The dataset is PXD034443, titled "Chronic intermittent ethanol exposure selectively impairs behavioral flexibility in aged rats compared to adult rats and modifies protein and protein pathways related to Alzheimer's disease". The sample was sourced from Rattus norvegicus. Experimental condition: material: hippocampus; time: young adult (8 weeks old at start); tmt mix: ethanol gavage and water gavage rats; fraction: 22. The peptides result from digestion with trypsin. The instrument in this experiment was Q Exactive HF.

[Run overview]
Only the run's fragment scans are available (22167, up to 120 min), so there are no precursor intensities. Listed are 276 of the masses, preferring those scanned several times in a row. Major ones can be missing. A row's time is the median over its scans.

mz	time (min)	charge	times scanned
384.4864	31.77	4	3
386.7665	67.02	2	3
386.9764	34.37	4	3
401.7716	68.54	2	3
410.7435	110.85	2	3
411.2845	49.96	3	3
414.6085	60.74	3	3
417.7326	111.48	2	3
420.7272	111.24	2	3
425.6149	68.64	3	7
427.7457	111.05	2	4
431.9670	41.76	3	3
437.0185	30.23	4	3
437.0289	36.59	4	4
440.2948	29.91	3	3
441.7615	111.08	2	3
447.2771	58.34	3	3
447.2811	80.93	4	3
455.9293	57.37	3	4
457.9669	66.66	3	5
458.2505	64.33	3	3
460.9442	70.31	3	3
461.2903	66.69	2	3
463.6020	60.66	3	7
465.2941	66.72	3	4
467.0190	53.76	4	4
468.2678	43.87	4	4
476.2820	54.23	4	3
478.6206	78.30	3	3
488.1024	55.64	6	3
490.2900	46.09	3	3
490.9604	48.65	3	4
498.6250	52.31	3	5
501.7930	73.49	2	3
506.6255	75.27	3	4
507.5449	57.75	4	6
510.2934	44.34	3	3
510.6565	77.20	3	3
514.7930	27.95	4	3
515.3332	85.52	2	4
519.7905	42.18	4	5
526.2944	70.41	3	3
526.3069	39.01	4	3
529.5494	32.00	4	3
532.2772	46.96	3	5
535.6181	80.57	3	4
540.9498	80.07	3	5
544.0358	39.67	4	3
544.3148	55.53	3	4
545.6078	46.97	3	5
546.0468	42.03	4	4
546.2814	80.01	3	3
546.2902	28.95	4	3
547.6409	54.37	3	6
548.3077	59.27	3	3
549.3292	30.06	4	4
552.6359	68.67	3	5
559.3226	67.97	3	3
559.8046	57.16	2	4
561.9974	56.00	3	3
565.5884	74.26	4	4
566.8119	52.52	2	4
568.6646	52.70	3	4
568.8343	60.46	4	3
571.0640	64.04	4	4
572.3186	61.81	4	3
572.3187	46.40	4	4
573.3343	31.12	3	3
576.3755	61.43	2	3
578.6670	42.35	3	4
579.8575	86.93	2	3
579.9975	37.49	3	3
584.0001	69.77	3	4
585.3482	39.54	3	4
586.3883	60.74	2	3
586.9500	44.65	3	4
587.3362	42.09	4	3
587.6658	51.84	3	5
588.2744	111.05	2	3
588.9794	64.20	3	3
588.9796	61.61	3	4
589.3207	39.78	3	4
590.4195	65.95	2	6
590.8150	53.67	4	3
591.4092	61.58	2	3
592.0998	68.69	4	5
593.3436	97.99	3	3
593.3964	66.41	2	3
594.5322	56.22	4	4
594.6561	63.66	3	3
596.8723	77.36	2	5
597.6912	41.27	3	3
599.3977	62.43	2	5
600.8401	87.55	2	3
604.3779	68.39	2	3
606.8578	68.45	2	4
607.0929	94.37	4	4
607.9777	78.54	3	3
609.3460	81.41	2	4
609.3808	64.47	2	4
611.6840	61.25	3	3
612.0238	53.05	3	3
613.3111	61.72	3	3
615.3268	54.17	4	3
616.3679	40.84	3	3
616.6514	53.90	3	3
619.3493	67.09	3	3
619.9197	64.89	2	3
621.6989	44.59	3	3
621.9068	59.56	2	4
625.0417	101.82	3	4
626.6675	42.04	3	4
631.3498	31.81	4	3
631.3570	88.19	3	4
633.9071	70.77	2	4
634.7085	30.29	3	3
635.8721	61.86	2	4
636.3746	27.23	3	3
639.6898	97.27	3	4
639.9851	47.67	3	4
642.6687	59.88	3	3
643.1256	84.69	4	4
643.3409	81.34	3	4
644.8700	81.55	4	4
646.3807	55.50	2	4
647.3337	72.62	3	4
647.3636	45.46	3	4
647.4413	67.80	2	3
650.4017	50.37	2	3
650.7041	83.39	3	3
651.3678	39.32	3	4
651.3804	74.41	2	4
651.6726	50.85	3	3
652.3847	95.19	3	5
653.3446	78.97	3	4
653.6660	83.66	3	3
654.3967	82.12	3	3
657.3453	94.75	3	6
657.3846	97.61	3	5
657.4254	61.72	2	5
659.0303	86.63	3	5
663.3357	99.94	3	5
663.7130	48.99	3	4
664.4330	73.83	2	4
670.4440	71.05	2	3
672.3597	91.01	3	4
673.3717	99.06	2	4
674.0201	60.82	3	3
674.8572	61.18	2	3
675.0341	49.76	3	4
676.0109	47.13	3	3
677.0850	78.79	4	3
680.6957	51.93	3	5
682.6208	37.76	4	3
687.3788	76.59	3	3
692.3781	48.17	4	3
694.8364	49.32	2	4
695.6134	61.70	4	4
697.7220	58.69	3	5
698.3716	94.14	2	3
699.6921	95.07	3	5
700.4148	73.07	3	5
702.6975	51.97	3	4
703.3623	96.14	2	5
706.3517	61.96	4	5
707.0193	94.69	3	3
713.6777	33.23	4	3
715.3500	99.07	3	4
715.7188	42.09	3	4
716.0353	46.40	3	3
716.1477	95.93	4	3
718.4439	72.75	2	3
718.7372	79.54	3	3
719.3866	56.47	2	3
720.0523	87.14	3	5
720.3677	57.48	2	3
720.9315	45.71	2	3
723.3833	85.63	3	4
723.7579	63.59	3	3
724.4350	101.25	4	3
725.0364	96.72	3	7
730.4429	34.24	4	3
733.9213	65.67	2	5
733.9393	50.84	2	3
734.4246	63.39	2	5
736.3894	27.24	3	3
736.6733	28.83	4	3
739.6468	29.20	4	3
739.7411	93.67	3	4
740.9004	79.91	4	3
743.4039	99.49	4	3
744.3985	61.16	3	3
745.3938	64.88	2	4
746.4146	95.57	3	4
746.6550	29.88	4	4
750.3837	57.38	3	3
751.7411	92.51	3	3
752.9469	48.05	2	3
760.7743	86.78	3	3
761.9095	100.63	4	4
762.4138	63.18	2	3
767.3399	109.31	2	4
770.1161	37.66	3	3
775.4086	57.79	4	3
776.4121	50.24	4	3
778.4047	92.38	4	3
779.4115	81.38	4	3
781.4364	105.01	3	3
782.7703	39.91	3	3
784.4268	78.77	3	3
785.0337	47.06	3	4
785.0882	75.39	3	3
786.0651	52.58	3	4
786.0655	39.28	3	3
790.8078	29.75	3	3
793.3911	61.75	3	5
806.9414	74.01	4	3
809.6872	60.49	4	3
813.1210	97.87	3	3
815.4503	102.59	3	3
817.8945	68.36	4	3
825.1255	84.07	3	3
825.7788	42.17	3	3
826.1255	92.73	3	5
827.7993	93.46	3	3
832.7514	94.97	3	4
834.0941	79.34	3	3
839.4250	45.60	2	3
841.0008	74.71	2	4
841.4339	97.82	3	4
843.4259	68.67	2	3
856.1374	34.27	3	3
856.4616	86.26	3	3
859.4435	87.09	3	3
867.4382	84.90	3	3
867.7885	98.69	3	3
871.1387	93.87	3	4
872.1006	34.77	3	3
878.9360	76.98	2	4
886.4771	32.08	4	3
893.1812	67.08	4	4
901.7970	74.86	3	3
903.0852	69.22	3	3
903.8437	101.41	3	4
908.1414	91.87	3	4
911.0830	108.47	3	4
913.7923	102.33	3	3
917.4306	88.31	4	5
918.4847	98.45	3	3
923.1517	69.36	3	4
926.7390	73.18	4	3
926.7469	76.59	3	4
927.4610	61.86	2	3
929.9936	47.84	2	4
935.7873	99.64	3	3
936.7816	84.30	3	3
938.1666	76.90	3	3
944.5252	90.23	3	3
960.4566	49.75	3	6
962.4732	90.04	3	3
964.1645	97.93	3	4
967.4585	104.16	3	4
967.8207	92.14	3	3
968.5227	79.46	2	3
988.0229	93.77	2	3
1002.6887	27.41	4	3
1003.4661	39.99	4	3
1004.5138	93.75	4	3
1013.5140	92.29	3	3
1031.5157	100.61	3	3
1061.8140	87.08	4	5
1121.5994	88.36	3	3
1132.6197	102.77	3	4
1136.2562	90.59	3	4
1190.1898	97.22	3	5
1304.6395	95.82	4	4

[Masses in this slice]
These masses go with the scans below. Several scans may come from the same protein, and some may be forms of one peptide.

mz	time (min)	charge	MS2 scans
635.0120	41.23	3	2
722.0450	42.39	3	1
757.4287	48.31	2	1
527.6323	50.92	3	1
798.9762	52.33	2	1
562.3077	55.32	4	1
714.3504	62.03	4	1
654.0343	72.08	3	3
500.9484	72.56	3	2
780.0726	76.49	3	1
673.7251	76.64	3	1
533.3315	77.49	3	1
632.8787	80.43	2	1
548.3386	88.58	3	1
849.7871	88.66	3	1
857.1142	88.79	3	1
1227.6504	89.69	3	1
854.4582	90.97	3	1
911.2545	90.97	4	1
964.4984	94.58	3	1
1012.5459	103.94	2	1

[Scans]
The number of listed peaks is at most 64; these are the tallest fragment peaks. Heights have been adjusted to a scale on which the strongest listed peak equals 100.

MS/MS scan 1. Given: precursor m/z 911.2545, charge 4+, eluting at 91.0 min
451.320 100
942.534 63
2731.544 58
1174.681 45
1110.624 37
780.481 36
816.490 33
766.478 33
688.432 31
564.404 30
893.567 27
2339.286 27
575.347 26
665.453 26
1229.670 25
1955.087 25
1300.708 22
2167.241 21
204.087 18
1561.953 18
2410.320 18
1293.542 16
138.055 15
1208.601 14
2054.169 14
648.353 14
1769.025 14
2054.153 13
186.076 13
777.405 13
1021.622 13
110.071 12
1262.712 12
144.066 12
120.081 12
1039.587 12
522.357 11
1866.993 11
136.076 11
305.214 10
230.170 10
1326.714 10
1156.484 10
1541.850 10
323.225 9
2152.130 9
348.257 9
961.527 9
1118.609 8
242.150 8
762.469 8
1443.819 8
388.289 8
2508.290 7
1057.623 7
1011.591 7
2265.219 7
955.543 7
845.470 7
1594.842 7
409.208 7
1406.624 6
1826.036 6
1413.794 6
Suggested sequence: [TMTpro]-AAQLQGS[Phospho]PAPEK[TMTpro]GEVLGDALQLDTLK[TMTpro] (95%)
Source protein: Nuclear mitotic apparatus protein 1 (Numa1, F1LW91)
Labelled peaks:
mz,ion
242.15,internal-QL
305.21,intact tag
348.26,a1
451.32,y1
564.40,y2
575.35,b3
665.45,y3
688.43,b4
762.47,y4-H2O
780.48,y4
816.49,b5
845.47,internal-PEK[TMTpro]GE
893.57,y5
942.53,b7-H3PO4
1021.62,y6
1039.59,b8-H3PO4
1110.62,b9-H3PO4
1208.60,b9
1769.03,b12-H3PO4
1826.04,b13-H3PO4
1866.99,b12
1955.09,b14-H3PO4
2054.15,b15-H3PO4
2152.13,b15
2167.24,b16-H3PO4
2265.22,b16
2339.29,b18-H3PO4
2410.32,b19-H3PO4
2508.29,b19

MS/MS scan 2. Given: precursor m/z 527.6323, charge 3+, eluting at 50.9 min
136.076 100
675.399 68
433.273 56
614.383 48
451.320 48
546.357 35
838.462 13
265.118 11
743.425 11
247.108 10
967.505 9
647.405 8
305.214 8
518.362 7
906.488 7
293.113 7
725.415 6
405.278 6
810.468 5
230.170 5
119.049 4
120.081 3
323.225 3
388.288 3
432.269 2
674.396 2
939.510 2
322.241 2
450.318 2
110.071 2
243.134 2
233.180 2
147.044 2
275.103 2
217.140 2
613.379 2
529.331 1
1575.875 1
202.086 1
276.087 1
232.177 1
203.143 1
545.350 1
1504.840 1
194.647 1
Suggested sequence: [TMTpro]-QIEYEYK[TMTpro] (99%)
Source protein: Lamin-B1 (Lmnb1, P70615)
Labelled peaks:
mz,ion
136.08,Y immonium
243.13,internal-IE
265.12,internal-EY-CO
275.10,internal-EY-H2O
293.11,internal-EY
305.21,intact tag
405.28,a1
433.27,b1
451.32,y1
518.36,a2
529.33,b2-NH3
546.36,b2
614.38,y2
647.41,a3
675.40,b3
725.42,y3-H2O
743.43,y3
810.47,a4
838.46,b4
906.49,y4
939.51,a5
967.51,b5

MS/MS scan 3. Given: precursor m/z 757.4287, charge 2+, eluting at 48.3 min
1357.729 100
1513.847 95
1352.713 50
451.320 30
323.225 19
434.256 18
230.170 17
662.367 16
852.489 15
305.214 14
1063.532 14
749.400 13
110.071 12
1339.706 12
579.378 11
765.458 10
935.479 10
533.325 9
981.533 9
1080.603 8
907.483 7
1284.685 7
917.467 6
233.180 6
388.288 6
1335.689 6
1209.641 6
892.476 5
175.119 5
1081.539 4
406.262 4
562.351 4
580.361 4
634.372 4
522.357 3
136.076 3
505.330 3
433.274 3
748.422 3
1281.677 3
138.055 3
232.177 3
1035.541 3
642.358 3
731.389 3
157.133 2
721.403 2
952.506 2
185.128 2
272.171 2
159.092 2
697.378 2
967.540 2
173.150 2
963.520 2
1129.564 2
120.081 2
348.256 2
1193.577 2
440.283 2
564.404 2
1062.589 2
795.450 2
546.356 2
Suggested sequence: [TMTpro]-EVESWQK[TMTpro] (99%)
Source protein: Nuclear mitotic apparatus protein 1 (Numa1, F1LW91)
Labelled peaks:
mz,ion
159.09,W immonium
305.21,intact tag
406.26,a1
434.26,b1
451.32,y1
505.33,a2
533.33,b2
562.35,y2-NH3
579.38,y2
634.37,a3
662.37,b3
721.40,a4
731.39,b4-H2O
748.42,p-H2O²⁺
749.40,b4
765.46,y3
852.49,y4
907.48,a5
917.47,b5-H2O
935.48,b5
963.52,y5-H2O
981.53,y5
1035.54,a6
1062.59,y6-H2O
1063.53,b6
1080.60,y6
1513.85,p

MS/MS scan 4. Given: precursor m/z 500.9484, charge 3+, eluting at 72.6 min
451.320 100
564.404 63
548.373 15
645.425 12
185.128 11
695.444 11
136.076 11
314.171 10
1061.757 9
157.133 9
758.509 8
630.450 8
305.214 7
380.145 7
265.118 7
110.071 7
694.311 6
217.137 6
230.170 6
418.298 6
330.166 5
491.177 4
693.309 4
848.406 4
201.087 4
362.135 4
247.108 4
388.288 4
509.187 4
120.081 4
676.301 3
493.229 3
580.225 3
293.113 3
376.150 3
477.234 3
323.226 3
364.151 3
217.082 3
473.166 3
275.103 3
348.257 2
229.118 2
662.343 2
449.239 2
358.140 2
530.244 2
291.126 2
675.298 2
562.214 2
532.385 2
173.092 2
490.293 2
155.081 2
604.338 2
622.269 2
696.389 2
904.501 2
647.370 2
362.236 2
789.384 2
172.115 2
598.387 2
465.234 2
Suggested sequence: LAEYTDLMLK[TMTpro] (99%)
Source protein: Calbindin (Calb1, P07171)
Labelled peaks:
mz,ion
136.08,Y immonium
157.13,a2
173.09,internal-AE-CO
185.13,b2
201.09,internal-AE
217.08,internal-TD
229.12,internal-DL
247.11,internal-YT-H2O
265.12,internal-YT
275.10,internal-EY-H2O
293.11,internal-EY
305.21,intact tag
314.17,b3
330.17,internal-TDL
362.14,internal-YTD-H2O
364.15,internal-AEY
380.15,internal-YTD
449.24,a4
451.32,y1
477.23,b4
493.23,internal-YTDL
509.19,internal-EYTD
564.40,y2
675.30,b6-H2O
693.31,b6
695.44,y3

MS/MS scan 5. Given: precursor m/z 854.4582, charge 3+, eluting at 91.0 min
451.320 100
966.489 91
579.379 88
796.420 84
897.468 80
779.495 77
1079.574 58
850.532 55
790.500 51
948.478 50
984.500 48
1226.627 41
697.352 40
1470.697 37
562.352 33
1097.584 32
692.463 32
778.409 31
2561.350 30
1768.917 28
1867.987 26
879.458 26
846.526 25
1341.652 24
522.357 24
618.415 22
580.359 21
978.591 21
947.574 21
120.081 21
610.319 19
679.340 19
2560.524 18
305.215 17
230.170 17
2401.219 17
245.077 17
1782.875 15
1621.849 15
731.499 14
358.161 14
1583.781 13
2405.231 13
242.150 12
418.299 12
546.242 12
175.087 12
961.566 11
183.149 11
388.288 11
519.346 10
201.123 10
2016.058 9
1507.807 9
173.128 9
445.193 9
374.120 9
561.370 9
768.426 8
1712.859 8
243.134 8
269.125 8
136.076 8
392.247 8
Suggested sequence: [TMTpro]-SSMSVTSLEDELQASIQK[TMTpro] (99%)
Source protein: a variant or close relative of Sideroflexin-1 (Sfxn1, Q63965)
Labelled peaks:
mz,ion
173.13,internal-VT-CO
201.12,internal-VT
242.15,internal-LQ
243.13,internal-LE
245.08,internal-ED
305.22,intact tag
358.16,internal-LED
374.12,internal-EDE
392.25,b1
445.19,internal-SLED
451.32,y1
561.37,y2-H2O
562.35,y2-NH3
579.38,y2
610.32,b3
679.34,b4-H2O
692.46,y3
697.35,b4
768.43,a5
778.41,b5-H2O
779.50,y4
796.42,b5
850.53,y5
879.46,b6-H2O
897.47,b6
961.57,y6-NH3
966.49,b7-H2O
978.59,y6
984.50,b7
1079.57,b8-H2O
1097.58,b8
1226.63,b9
1341.65,b10
1470.70,b11
1583.78,b12
1782.88,b14
2561.35,p

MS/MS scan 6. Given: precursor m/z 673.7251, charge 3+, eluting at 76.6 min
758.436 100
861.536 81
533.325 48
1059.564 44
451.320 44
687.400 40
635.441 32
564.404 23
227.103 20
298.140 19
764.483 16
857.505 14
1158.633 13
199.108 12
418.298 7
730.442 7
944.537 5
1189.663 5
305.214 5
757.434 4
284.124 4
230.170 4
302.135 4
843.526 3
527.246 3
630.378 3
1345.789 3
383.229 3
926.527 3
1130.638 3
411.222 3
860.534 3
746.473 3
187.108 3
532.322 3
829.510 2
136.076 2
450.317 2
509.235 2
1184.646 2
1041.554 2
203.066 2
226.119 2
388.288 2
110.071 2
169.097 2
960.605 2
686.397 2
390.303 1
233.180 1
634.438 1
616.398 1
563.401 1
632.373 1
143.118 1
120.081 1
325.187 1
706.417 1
Suggested sequence: [TMTpro]-LDPGAVSDVPEAIK[TMTpro] (99%)
Source protein: Phosphatidylinositol 4-kinase alpha (Pi4ka, O08662)
Labelled peaks:
mz,ion
169.10,internal-VS-H2O
187.11,internal-VS
199.11,internal-PE-CO
203.07,internal-SD
226.12,internal-PGA
227.10,internal-PE
284.12,internal-VSD-H2O
298.14,internal-PEA
302.14,internal-VSD
305.21,intact tag
325.19,internal-PGAV
390.30,a1
411.22,internal-PEAI
418.30,b1
451.32,y1
527.25,internal-PGAVSD
533.33,b2
564.40,y2
630.38,b3
635.44,y3
686.40,y11-H2O²⁺
687.40,b4
730.44,a5
746.47,y4-H2O
758.44,b5
764.48,y4
829.51,a6
843.53,y5-H2O
857.51,b6
861.54,y5
926.53,b7-H2O
944.54,b7
960.61,y6
1041.55,b8-H2O
1059.56,b8
1130.64,a9
1158.63,b9

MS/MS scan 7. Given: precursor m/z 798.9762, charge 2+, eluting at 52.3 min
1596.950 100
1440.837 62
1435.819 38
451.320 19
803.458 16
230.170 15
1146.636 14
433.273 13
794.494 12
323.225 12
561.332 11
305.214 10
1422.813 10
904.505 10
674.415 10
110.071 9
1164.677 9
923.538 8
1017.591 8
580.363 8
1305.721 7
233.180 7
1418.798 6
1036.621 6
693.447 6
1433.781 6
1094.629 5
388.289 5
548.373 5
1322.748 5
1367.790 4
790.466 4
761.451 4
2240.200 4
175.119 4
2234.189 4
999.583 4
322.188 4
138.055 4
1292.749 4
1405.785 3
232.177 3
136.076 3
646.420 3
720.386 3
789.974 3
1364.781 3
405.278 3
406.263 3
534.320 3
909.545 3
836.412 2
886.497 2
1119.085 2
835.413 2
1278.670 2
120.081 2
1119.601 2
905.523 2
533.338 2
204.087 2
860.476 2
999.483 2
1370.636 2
Suggested sequence: [TMTpro]-QQLETLEK[TMTpro] (99%)
Source protein: Nuclear mitotic apparatus protein 1 (Numa1, F1LW91)
Labelled peaks:
mz,ion
305.21,intact tag
405.28,a1
433.27,b1
451.32,y1
533.34,a2
561.33,b2
580.36,y2
646.42,a3
674.42,b3
693.45,y3
789.97,p-H2O²⁺
790.47,p-NH3²⁺
794.49,y4
803.46,b4
886.50,b5-H2O
904.51,b5
905.52,y5-H2O
923.54,y5
999.58,b6-H2O
1017.59,b6
1036.62,y6
1146.64,b7
1164.68,y7
1596.95,p

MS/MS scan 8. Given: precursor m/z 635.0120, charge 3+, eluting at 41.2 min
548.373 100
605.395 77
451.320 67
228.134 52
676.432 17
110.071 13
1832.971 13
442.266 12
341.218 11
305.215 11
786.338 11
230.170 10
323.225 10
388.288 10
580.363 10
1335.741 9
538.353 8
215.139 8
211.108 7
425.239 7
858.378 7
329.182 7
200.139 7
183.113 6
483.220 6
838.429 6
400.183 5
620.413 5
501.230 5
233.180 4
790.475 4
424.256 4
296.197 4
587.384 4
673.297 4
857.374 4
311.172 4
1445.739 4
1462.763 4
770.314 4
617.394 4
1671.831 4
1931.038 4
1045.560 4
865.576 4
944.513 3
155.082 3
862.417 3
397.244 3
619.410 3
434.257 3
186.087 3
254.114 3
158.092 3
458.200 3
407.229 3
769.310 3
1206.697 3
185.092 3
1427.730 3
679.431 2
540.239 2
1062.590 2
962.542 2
Suggested sequence: LNITPSSGATGNNAGPK[TMTpro] (99%)
Source protein: Protein NDRG1 (Ndrg1, Q6JE36)
Labelled peaks:
mz,ion
155.08,internal-GP
158.09,internal-NA-CO
185.09,internal-PS
186.09,internal-NA
200.14,a2
211.11,b2-NH3
215.14,internal-IT
228.13,b2
305.22,intact tag
311.17,internal-NIT-H2O
329.18,internal-NIT
341.22,b3
400.18,internal-PSSGA
424.26,b4-H2O
425.24,b4-NH3
442.27,b4
451.32,y1
501.23,internal-PSSGAT
548.37,y2
587.38,y3-H2O
605.40,y3
676.43,y4
790.48,y5
944.51,y7-NH3
1045.56,y8-NH3
1062.59,y8

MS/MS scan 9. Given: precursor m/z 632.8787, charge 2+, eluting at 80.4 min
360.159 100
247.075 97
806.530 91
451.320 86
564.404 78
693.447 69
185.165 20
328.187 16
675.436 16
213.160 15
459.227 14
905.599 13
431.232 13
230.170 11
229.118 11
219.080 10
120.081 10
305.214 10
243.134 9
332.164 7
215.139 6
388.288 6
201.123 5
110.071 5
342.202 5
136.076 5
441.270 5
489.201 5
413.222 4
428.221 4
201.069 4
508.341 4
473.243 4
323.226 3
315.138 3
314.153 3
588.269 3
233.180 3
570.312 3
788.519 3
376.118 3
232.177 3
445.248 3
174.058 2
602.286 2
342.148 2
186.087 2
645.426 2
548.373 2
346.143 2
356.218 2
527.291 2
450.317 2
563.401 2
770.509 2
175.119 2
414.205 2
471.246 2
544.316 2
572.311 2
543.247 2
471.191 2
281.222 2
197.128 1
Suggested sequence: MDLVLELK[TMTpro] (99%)
Source protein: Inositol 1,4,5-trisphosphate-gated calcium channel ITPR1 (Itpr1, P29994)
Labelled peaks:
mz,ion
185.17,internal-LV-CO
201.12,internal-DL-CO
213.16,internal-LV
215.14,internal-LE-CO
219.08,a2
229.12,internal-DL
243.13,internal-LE
247.08,b2
305.21,intact tag
328.19,internal-DLV
332.16,a3
342.15,b3-H2O
342.20,internal-VLE
356.22,internal-LEL
360.16,b3
431.23,a4
441.27,internal-DLVL
451.32,y1
459.23,b4
544.32,a5
564.40,y2
572.31,b5
675.44,y3-H2O
693.45,y3
788.52,y4-H2O
806.53,y4
905.60,y5

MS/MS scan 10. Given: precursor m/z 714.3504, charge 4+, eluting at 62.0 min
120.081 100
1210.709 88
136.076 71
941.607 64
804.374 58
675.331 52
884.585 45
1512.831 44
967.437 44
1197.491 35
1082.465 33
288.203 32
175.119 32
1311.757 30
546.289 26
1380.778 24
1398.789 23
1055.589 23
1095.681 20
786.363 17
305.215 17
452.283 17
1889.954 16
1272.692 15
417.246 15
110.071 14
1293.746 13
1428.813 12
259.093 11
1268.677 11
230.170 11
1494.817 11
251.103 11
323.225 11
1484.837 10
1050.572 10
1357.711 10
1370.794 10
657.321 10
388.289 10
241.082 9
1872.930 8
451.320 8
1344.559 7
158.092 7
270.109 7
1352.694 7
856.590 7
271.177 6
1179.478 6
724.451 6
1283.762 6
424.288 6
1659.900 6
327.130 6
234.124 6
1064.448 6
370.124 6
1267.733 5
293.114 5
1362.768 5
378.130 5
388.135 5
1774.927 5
Suggested sequence: unassigned

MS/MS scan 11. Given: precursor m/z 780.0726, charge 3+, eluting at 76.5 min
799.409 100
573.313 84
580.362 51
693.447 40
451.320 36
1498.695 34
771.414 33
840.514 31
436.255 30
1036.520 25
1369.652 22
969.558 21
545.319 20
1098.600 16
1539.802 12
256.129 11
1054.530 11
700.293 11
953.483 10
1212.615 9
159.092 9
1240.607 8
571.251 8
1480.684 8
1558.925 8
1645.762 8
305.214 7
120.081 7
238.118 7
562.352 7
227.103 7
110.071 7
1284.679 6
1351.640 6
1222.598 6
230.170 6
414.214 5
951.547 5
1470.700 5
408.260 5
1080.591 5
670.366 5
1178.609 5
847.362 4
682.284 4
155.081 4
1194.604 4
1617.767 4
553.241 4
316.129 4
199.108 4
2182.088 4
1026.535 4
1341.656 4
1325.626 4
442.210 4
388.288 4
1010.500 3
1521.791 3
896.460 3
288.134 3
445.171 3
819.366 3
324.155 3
Suggested sequence: [TMTpro]-MHPEPGTWEEFLEK[TMTpro] (99%)
Source protein: Sulfotransferase 1 family member D1 (Sult1d1, G3V9R3)
Labelled peaks:
mz,ion
110.07,H immonium
120.08,F immonium
155.08,internal-PG
159.09,W immonium
199.11,internal-PE-CO
227.10,internal-PE
238.12,internal-PGT-H2O
256.13,internal-PGT
288.13,internal-TW
305.21,intact tag
316.13,internal-WE
324.16,internal-PEP
408.26,a1
436.26,b1
442.21,internal-PGTW
445.17,internal-WEE
451.32,y1
545.32,a2
562.35,y2-H2O
571.25,internal-PGTWE
573.31,b2
580.36,y2
670.37,b3
693.45,y3
700.29,internal-PGTWEE
771.41,a4
799.41,b4
840.51,y4
896.46,b5
951.55,y5-H2O
953.48,b6
969.56,y5
1026.54,a7
1036.52,b7-H2O
1054.53,b7
1080.59,y6-H2O
1098.60,y6
1212.62,a8
1222.60,b8-H2O
1240.61,b8
1284.68,y7
1341.66,a9
1351.64,b9-H2O
1369.65,b9
1470.70,a10
1480.68,b10-H2O
1498.70,b10
1521.79,y10-H2O
1539.80,y10
1617.77,a11
1645.76,b11

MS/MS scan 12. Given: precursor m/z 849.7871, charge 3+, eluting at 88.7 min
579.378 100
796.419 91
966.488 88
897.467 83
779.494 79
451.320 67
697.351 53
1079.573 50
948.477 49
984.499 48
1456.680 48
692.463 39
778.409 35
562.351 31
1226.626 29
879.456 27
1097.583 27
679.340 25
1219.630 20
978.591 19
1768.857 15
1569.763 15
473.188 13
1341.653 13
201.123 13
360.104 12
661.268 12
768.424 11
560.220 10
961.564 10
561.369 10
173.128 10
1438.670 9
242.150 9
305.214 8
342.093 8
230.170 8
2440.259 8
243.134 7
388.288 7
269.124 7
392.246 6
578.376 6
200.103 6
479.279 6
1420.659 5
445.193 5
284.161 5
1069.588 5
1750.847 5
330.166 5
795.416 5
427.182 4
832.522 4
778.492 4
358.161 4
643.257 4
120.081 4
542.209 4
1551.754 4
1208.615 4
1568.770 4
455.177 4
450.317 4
Suggested sequence: [TMTpro]-SSMSVTSLEDDLQASIQK[TMTpro] (99%)
Source protein: Sideroflexin-1 (Sfxn1, Q63965)
Labelled peaks:
mz,ion
173.13,internal-VT-CO
200.10,internal-QA
201.12,internal-VT
242.15,internal-LQ
243.13,internal-LE
305.21,intact tag
330.17,internal-SLE
342.09,internal-EDD-H2O
358.16,internal-LED
360.10,internal-EDD
392.25,b1
445.19,internal-SLED
451.32,y1
473.19,internal-LEDD
479.28,b2
561.37,y2-H2O
562.35,y2-NH3
579.38,y2
679.34,b4-H2O
692.46,y3
697.35,b4
768.42,a5
778.41,b5-H2O
779.49,y4
796.42,b5
832.52,y5-H2O
879.46,b6-H2O
897.47,b6
961.56,y6-NH3
966.49,b7-H2O
978.59,y6
984.50,b7
1069.59,a8
1079.57,b8-H2O
1097.58,b8
1208.62,b9-H2O
1226.63,b9
1341.65,b10
1438.67,b11-H2O
1456.68,b11
1551.75,b12-H2O
1569.76,b12
1750.85,b14-H2O
1768.86,b14

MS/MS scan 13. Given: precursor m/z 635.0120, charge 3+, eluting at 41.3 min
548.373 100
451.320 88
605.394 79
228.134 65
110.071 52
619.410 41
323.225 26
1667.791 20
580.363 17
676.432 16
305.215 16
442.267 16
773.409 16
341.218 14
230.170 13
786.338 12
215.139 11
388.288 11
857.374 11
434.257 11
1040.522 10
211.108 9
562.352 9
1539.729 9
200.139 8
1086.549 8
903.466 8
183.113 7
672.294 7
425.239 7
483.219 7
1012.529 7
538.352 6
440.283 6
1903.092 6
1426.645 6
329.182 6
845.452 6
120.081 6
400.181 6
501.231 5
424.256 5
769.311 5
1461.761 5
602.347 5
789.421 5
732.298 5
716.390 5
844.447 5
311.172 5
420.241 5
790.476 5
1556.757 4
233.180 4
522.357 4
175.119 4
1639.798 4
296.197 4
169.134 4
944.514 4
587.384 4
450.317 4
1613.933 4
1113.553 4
Same precursor as scan 8 and at about the same time. The peaks in common include scan 8's b2, b3, b4, y1, y2, y3, y4 and y5.
Suggested sequence: LNITPSSGATGNNAGPK[TMTpro] (99%)
Source protein: Protein NDRG1 (Ndrg1, Q6JE36)
Labelled peaks:
mz,ion
200.14,a2
211.11,b2-NH3
215.14,internal-IT
228.13,b2
305.22,intact tag
311.17,internal-NIT-H2O
329.18,internal-NIT
341.22,b3
400.18,internal-PSSGA
424.26,b4-H2O
425.24,b4-NH3
442.27,b4
451.32,y1
501.23,internal-PSSGAT
548.37,y2
587.38,y3-H2O
605.39,y3
676.43,y4
790.48,y5
944.51,y7-NH3
1113.55,b12
1461.76,y13

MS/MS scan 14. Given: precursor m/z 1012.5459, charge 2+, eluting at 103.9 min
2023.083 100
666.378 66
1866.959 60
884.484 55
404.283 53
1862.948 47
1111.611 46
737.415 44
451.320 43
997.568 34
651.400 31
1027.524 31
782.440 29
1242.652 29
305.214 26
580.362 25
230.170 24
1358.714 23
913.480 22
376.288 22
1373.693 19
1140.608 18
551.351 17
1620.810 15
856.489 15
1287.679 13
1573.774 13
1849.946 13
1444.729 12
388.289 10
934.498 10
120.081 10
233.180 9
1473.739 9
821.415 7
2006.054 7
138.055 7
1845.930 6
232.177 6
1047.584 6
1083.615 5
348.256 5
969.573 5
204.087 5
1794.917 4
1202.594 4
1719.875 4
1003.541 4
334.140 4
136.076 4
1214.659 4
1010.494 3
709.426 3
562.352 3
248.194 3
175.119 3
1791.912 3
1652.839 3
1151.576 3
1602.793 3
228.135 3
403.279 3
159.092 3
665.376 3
Suggested sequence: [TMTpro]-VFDAFLNMMAEK[TMTpro] (99%)
Source protein: Phosphatidylinositol 4-kinase alpha (Pi4ka, O08662)
Labelled peaks:
mz,ion
120.08,F immonium
228.14,internal-LN
305.21,intact tag
334.14,internal-FDA
376.29,a1
404.28,b1
451.32,y1
551.35,b2
562.35,y2-H2O
580.36,y2
651.40,y3
666.38,b3
709.43,a4
737.42,b4
782.44,y4
856.49,a5
884.48,b5
913.48,y5
969.57,a6
997.57,b6
1003.54,p-H2O²⁺
1010.49,y6-NH3
1027.52,y6
1083.62,a7
1111.61,b7
1140.61,y7
1214.66,a8
1242.65,b8
1287.68,y8
1358.71,y9
1373.69,b9
1444.73,b10
1473.74,y10
1573.77,b11
1602.79,y11-H2O
1620.81,y11

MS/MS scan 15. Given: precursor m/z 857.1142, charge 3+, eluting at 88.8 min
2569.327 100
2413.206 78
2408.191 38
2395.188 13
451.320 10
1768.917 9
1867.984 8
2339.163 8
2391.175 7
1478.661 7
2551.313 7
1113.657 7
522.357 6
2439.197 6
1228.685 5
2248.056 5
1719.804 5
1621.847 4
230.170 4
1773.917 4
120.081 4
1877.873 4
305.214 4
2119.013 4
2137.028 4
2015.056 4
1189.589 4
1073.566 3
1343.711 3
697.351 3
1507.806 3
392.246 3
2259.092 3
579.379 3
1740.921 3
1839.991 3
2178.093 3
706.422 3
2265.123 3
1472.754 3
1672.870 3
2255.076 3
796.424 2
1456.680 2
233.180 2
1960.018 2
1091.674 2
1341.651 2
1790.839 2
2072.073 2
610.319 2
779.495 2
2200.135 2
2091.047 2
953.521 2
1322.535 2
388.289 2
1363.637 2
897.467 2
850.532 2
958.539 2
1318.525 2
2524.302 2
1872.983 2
Relative to scan 12, the neutral mass is about 21.98 Da heavier. Shared peaks include scan 12's b1, b4, b5, b6, b10, y1, y2 and y4. Moved by the same mass: that scan's b11 to 1478.66, b14 to 1790.84.
Suggested sequence: [TMTpro]-SSMSVTSLEDDLQASIQK[TMTpro] plus a sodium ion in place of a proton (+21.982 Da), site not determined (90%)
Source protein: Sideroflexin-1 (Sfxn1, Q63965)
Labelled peaks:
mz,ion
305.21,intact tag
392.25,b1
451.32,y1
579.38,y2
610.32,b3
697.35,b4
779.50,y4
796.42,b5
850.53,y5
897.47,b6
1091.67,y7
1228.69,y8
1341.65,b10
1343.71,y9
1472.75,y10
1478.66,b11
1672.87,y12
1719.80,b13
1773.92,y13
1790.84,b14
1872.98,y14
1877.87,b15
1960.02,y15
2091.05,y16
2119.01,b17
2178.09,y17
2569.33,p

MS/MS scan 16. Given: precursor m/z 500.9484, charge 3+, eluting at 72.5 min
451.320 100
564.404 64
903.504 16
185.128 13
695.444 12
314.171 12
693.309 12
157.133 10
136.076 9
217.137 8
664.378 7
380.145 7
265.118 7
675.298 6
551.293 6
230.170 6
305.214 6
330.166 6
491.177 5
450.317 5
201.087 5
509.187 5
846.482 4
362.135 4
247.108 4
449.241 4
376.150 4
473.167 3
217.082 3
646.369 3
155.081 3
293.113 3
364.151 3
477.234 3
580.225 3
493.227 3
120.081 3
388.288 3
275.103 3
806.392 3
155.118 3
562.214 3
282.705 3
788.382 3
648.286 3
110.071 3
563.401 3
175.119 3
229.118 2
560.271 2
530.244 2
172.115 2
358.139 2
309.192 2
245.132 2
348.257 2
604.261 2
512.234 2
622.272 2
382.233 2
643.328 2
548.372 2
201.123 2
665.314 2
Same precursor as scan 4 and at about the same time. Recurring here: that scan's b2, b3, b4, b6, y1, y2 and y3.
Suggested sequence: LAEYTDLMLK[TMTpro] (99%)
Source protein: Calbindin (Calb1, P07171)
Labelled peaks:
mz,ion
136.08,Y immonium
157.13,a2
185.13,b2
201.09,internal-AE
201.12,internal-DL-CO
217.08,internal-TD
217.14,internal-LM-CO
229.12,internal-DL
245.13,internal-LM
247.11,internal-YT-H2O
265.12,internal-YT
275.10,internal-EY-H2O
282.71,y2²⁺
293.11,internal-EY
305.21,intact tag
314.17,b3
330.17,internal-TDL
362.14,internal-YTD-H2O
364.15,internal-AEY
380.15,internal-YTD
449.24,a4
451.32,y1
477.23,b4
493.23,internal-YTDL
509.19,internal-EYTD
560.27,b5-H2O
564.40,y2
665.31,a6
675.30,b6-H2O
693.31,b6
695.44,y3
788.38,b7-H2O
806.39,b7

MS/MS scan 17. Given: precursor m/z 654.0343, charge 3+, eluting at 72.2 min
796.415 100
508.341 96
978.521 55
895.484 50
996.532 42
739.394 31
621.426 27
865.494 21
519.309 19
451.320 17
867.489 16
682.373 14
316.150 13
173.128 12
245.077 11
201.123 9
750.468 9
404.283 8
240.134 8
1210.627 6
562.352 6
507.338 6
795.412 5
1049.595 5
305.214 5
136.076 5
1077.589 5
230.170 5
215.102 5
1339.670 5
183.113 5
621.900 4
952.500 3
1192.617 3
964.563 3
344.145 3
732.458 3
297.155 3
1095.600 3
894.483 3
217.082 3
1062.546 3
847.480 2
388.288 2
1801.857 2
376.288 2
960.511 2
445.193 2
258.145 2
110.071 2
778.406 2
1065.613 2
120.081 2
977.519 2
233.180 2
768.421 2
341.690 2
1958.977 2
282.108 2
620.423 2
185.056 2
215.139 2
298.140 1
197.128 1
Suggested sequence: [TMTpro]-VDYGGVTVDELGK[TMTpro] (99%)
Source protein: Phosphatidylethanolamine-binding protein 1 (Pebp1, P31044)
Labelled peaks:
mz,ion
136.08,Y immonium
173.13,internal-VT-CO
183.11,internal-VT-H2O
201.12,internal-VT
215.10,internal-VD
217.08,internal-DE-CO
240.13,internal-GVT-H2O
245.08,internal-DE
258.15,internal-GVT
298.14,internal-TVD-H2O
305.21,intact tag
316.15,internal-TVD
344.15,internal-VDE
376.29,a1
404.28,b1
445.19,internal-TVDE
451.32,y1
508.34,y2
519.31,b2
621.43,y3
682.37,b3
732.46,y4-H2O
739.39,b4
750.47,y4
768.42,a5
778.41,b5-H2O
796.42,b5
847.48,y5-H2O
865.49,y5
867.49,a6
895.48,b6
964.56,y6
978.52,b7-H2O
996.53,b7
1065.61,y7
1077.59,b8-H2O
1095.60,b8
1192.62,b9-H2O
1210.63,b9
1339.67,b10

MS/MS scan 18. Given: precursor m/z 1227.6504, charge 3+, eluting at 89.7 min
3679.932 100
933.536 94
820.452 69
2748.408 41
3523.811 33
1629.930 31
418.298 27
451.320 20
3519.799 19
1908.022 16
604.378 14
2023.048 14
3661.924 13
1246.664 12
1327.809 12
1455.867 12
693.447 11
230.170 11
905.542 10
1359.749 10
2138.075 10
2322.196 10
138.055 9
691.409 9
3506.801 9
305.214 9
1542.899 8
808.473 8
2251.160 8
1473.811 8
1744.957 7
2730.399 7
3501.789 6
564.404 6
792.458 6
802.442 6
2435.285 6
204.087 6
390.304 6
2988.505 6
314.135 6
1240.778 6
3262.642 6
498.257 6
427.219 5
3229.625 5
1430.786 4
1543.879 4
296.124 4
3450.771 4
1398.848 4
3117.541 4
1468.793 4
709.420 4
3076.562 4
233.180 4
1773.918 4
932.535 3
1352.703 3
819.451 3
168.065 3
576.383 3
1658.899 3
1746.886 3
Suggested sequence: [TMTpro]-LWSEIPSEIAIDDYDSSGASK[TMTpro]DEIK[TMTpro] (99%)
Source protein: Inositol 1,4,5-trisphosphate-gated calcium channel ITPR1 (Itpr1, P29994)
Labelled peaks:
mz,ion
296.12,internal-PSE-H2O
305.21,intact tag
314.14,internal-PSE
390.30,a1
418.30,b1
427.22,internal-SEIP
451.32,y1
498.26,internal-PSEIA
564.40,y2
576.38,a2
604.38,b2
691.41,b3
693.45,y3
792.46,a4
802.44,b4-H2O
808.47,y4
820.45,b4
905.54,a5
933.54,b5
1240.78,y5
1246.66,b8
1327.81,y6
1359.75,b9
1398.85,y7
1430.79,b10
1455.87,y8
1542.90,y9
1543.88,b11
1629.93,y10
1658.90,b12
1744.96,y11
1773.92,b13
1908.02,y12
2023.05,y13
2138.08,y14
2251.16,y15
2322.20,y16
2435.29,y17
2730.40,y20-H2O
2748.41,y20
2988.51,b22
3117.54,b23

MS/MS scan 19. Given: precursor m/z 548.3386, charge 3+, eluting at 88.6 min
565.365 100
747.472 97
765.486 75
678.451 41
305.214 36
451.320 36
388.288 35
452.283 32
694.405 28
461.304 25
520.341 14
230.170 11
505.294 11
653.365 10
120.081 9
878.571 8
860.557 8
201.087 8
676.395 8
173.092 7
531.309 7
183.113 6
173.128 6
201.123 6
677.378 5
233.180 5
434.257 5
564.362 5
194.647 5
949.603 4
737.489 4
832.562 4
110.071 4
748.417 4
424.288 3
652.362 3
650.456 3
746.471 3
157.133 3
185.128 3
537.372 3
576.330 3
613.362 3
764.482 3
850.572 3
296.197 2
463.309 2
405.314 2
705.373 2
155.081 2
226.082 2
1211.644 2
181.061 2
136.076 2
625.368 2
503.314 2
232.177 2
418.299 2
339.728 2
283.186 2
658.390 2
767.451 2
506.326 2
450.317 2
Suggested sequence: [TMTpro]-FLLSLAENK[TMTpro] (99%)
Source protein: C-Maf-inducing protein (Cmip, A0A0G2JYB9)
Labelled peaks:
mz,ion
120.08,F immonium
157.13,internal-LA-CO
173.09,internal-AE-CO
173.13,internal-LS-CO
183.11,internal-LS-H2O
185.13,internal-LA
201.09,internal-AE
201.12,internal-LS
283.19,y2²⁺
305.21,intact tag
424.29,a1
451.32,y1
452.28,b1
531.31,y7-NH3²⁺
537.37,a2
565.37,b2
650.46,a3
676.40,y3-H2O
677.38,y3-NH3
678.45,b3
694.41,y3
737.49,a4
747.47,b4-H2O
748.42,y4-NH3
765.49,b4
850.57,a5
860.56,b5-H2O
878.57,b5
949.60,b6

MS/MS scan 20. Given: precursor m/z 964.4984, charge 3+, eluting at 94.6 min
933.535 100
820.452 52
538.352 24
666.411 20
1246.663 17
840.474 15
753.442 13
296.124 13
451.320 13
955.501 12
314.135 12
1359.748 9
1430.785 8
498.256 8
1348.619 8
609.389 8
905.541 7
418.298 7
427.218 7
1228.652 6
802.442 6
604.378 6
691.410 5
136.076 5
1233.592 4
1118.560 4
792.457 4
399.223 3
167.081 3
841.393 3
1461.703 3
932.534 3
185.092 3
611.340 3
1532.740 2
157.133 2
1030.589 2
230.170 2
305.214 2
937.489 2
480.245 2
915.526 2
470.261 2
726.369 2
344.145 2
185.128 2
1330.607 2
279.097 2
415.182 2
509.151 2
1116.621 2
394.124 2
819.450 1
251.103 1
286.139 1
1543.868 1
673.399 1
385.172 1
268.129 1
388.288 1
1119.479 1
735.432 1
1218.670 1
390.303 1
Against scan 18, the neutral mass is about 789.46 Da lighter. Shared peaks include scan 18's b3, b4, b5, b8, b9, b10, b11 and y1. Moved by the same mass: that scan's y6 to 538.35 (y2 here), y7 to 609.39 (y3 here), y8 to 666.41 (y4 here), y9 to 753.44 (y5 here), y10 to 840.47 (y6 here).
Suggested sequence: [TMTpro]-LWSEIPSEIAIDDYDSSGASK[TMTpro] (99%)
Source protein: Inositol 1,4,5-trisphosphate-gated calcium channel ITPR1 (Itpr1, P29994)
Labelled peaks:
mz,ion
136.08,Y immonium
157.13,internal-IA-CO
167.08,internal-PS-H2O
185.09,internal-PS
185.13,internal-IA
251.10,internal-DY-CO
279.10,internal-DY
296.12,internal-PSE-H2O
305.21,intact tag
314.14,internal-PSE
344.15,internal-IDD
390.30,a1
394.12,internal-DDY
415.18,internal-AIDD
418.30,b1
427.22,internal-SEIP
451.32,y1
498.26,internal-PSEIA
509.15,internal-DDYD
538.35,y2
604.38,b2
609.39,y3
611.34,internal-PSEIAI
666.41,y4
673.40,b3-H2O
691.41,b3
735.43,y5-H2O
753.44,y5
792.46,a4
802.44,b4-H2O
820.45,b4
840.47,y6
905.54,a5
915.53,b5-H2O
933.54,b5
937.49,y7-H2O
955.50,y7
1030.59,b6
1118.56,y8
1218.67,a8
1228.65,b8-H2O
1233.59,y9
1246.66,b8
1330.61,y10-H2O
1348.62,y10
1359.75,b9
1430.79,b10
1461.70,y11
1532.74,y12
1543.87,b11

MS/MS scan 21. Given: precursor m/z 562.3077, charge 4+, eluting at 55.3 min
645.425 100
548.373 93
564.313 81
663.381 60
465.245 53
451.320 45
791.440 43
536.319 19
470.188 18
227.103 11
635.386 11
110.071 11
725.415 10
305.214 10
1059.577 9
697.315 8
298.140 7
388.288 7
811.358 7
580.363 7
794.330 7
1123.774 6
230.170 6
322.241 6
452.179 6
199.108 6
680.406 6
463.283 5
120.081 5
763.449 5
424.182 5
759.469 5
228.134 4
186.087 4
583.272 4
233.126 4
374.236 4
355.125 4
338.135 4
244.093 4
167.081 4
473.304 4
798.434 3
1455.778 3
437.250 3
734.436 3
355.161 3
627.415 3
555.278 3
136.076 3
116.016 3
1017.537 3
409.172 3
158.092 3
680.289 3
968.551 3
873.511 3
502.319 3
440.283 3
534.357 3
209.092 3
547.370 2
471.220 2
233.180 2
Suggested sequence: [TMTpro]-C[Carbamidomethyl]VVQPEAGDLNNPPK[TMTpro] (99%)
Source protein: Inositol 1,4,5-trisphosphate-gated calcium channel ITPR1 (Itpr1, P29994)
Labelled peaks:
mz,ion
199.11,internal-PE-CO
209.09,internal-PE-H2O
227.10,internal-PE
228.13,internal-VQ
244.09,internal-AGD
298.14,internal-PEA
305.21,intact tag
355.16,internal-QPE
437.25,a1
451.32,y1
465.25,b1
470.19,internal-PEAGD
536.32,a2
548.37,y2
564.31,b2
583.27,internal-PEAGDL
627.42,y3-H2O
635.39,a3
645.43,y3
663.38,b3
759.47,y4
763.45,a4
791.44,b4
873.51,y5
1017.54,b6
1455.78,y11

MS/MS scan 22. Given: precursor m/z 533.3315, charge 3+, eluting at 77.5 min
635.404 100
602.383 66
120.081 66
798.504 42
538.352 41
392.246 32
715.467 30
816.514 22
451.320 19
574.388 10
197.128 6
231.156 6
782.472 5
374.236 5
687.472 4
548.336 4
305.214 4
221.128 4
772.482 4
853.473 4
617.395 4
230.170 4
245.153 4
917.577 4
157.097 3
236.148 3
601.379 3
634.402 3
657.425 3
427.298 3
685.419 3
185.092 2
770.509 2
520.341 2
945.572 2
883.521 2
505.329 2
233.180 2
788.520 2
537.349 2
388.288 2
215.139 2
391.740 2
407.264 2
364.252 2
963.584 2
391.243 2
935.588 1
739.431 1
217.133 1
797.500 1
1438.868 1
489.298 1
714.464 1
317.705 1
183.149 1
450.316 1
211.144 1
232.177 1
Suggested sequence: [TMTpro]-SPLLTFPSK[TMTpro] (99%)
Source protein: Phosphatidylinositol 4-kinase alpha (Pi4ka, O08662)
Labelled peaks:
mz,ion
120.08,F immonium
157.10,internal-PS-CO
183.15,internal-PL-CO
185.09,internal-PS
197.13,internal-LT-H2O
211.14,internal-PL
215.14,internal-LT
305.21,intact tag
364.25,a1
391.74,y4²⁺
392.25,b1
451.32,y1
489.30,b2
520.34,y2-H2O
538.35,y2
574.39,a3
602.38,b3
617.40,y3-H2O
635.40,y3
687.47,a4
715.47,b4
782.47,y4
788.52,a5
798.50,b5-H2O
816.51,b5
883.52,y5
935.59,a6
945.57,b6-H2O
963.58,b6

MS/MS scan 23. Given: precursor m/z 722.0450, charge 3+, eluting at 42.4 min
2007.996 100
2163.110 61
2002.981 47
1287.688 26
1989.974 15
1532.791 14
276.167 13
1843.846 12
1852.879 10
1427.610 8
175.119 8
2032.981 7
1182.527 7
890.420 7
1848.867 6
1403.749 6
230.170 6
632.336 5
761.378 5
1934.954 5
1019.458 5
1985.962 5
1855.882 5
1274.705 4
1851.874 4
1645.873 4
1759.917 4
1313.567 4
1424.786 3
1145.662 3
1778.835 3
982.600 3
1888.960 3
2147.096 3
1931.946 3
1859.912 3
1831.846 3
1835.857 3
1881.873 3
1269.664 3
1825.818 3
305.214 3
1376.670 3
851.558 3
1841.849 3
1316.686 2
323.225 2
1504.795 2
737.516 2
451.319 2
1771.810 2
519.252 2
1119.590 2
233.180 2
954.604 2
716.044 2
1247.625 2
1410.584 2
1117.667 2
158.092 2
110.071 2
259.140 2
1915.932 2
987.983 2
Suggested sequence: [TMTpro]-K[TMTpro]NMYEEEINETR (99%)
Source protein: Lamin-B1 (Lmnb1, P70615)
Labelled peaks:
mz,ion
158.09,y1-NH3
175.12,y1
259.14,y2-NH3
276.17,y2
305.21,intact tag
519.25,y4
632.34,y5
716.04,p-H2O³⁺
737.52,b1
761.38,y6
851.56,b2
890.42,y7
954.60,a3
982.60,b3
1019.46,y8
1117.67,a4
1145.66,b4
1182.53,y9
1274.71,b5
1313.57,y10
1403.75,b6
1410.58,y11-NH3
1427.61,y11
1504.80,a7
1532.79,b7
1645.87,b8
1759.92,b9
1888.96,b10

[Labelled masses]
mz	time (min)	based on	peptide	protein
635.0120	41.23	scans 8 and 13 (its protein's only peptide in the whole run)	LNITPSSGATGNNAGPK[TMTpro]	Ndrg1 (rests on one peptide)
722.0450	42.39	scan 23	[TMTpro]-K[TMTpro]NMYEEEINETR	Lmnb1
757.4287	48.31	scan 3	[TMTpro]-EVESWQK[TMTpro]	Numa1
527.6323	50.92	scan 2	[TMTpro]-QIEYEYK[TMTpro]	Lmnb1
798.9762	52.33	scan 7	[TMTpro]-QQLETLEK[TMTpro]	Numa1
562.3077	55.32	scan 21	[TMTpro]-C[Carbamidomethyl]VVQPEAGDLNNPPK[TMTpro]	Itpr1
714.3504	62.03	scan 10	unknown	-
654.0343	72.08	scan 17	[TMTpro]-VDYGGVTVDELGK[TMTpro]	Pebp1
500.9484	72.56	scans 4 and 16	LAEYTDLMLK[TMTpro]	Calb1
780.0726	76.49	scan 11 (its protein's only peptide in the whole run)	[TMTpro]-MHPEPGTWEEFLEK[TMTpro]	Sult1d1 (rests on one peptide)
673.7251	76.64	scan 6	[TMTpro]-LDPGAVSDVPEAIK[TMTpro]	Pi4ka
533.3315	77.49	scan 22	[TMTpro]-SPLLTFPSK[TMTpro]	Pi4ka
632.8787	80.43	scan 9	MDLVLELK[TMTpro]	Itpr1
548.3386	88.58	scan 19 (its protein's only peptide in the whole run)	[TMTpro]-FLLSLAENK[TMTpro]	Cmip (rests on one peptide)
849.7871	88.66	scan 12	[TMTpro]-SSMSVTSLEDDLQASIQK[TMTpro]	Sfxn1
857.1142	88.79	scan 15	[TMTpro]-SSMSVTSLEDDLQASIQK[TMTpro], carrying a sodium ion in place of a proton (+21.982 Da) at an undetermined site	Sfxn1
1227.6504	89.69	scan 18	[TMTpro]-LWSEIPSEIAIDDYDSSGASK[TMTpro]DEIK[TMTpro]	Itpr1
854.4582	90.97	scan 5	[TMTpro]-SSMSVTSLEDELQASIQK[TMTpro]	a variant or close relative of Sfxn1
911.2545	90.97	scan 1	[TMTpro]-AAQLQGS[Phospho]PAPEK[TMTpro]GEVLGDALQLDTLK[TMTpro]	Numa1
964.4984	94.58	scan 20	[TMTpro]-LWSEIPSEIAIDDYDSSGASK[TMTpro]	Itpr1
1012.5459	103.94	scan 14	[TMTpro]-VFDAFLNMMAEK[TMTpro]	Pi4ka

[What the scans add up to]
- Scans 1, 3 and 7: 3 peptides of Nuclear mitotic apparatus protein 1 (Numa1, F1LW91). These scans cover residues 392-417, 598-605 and 803-809 of its 2106 residues.
- Scans 2 and 23: 2 peptides of Lamin-B1 (Lmnb1, P70615). These scans cover residues 209-220 and 235-241 of its 587 residues.
- Scans 5, 12 and 15: 2 peptides of Sideroflexin-1 (Sfxn1, Q63965) or of its close relatives.
- Scans 6, 14 and 22: 3 peptides of Phosphatidylinositol 4-kinase alpha (Pi4ka, O08662). These scans cover residues 824-832, 937-948 and 1572-1585 of its 2096 residues.
- Scans 9, 18, 20 and 21: 4 peptides of Inositol 1,4,5-trisphosphate-gated calcium channel ITPR1 (Itpr1, P29994). These scans cover residues 37-51, 806-830 and 2082-2089 of its 2750 residues.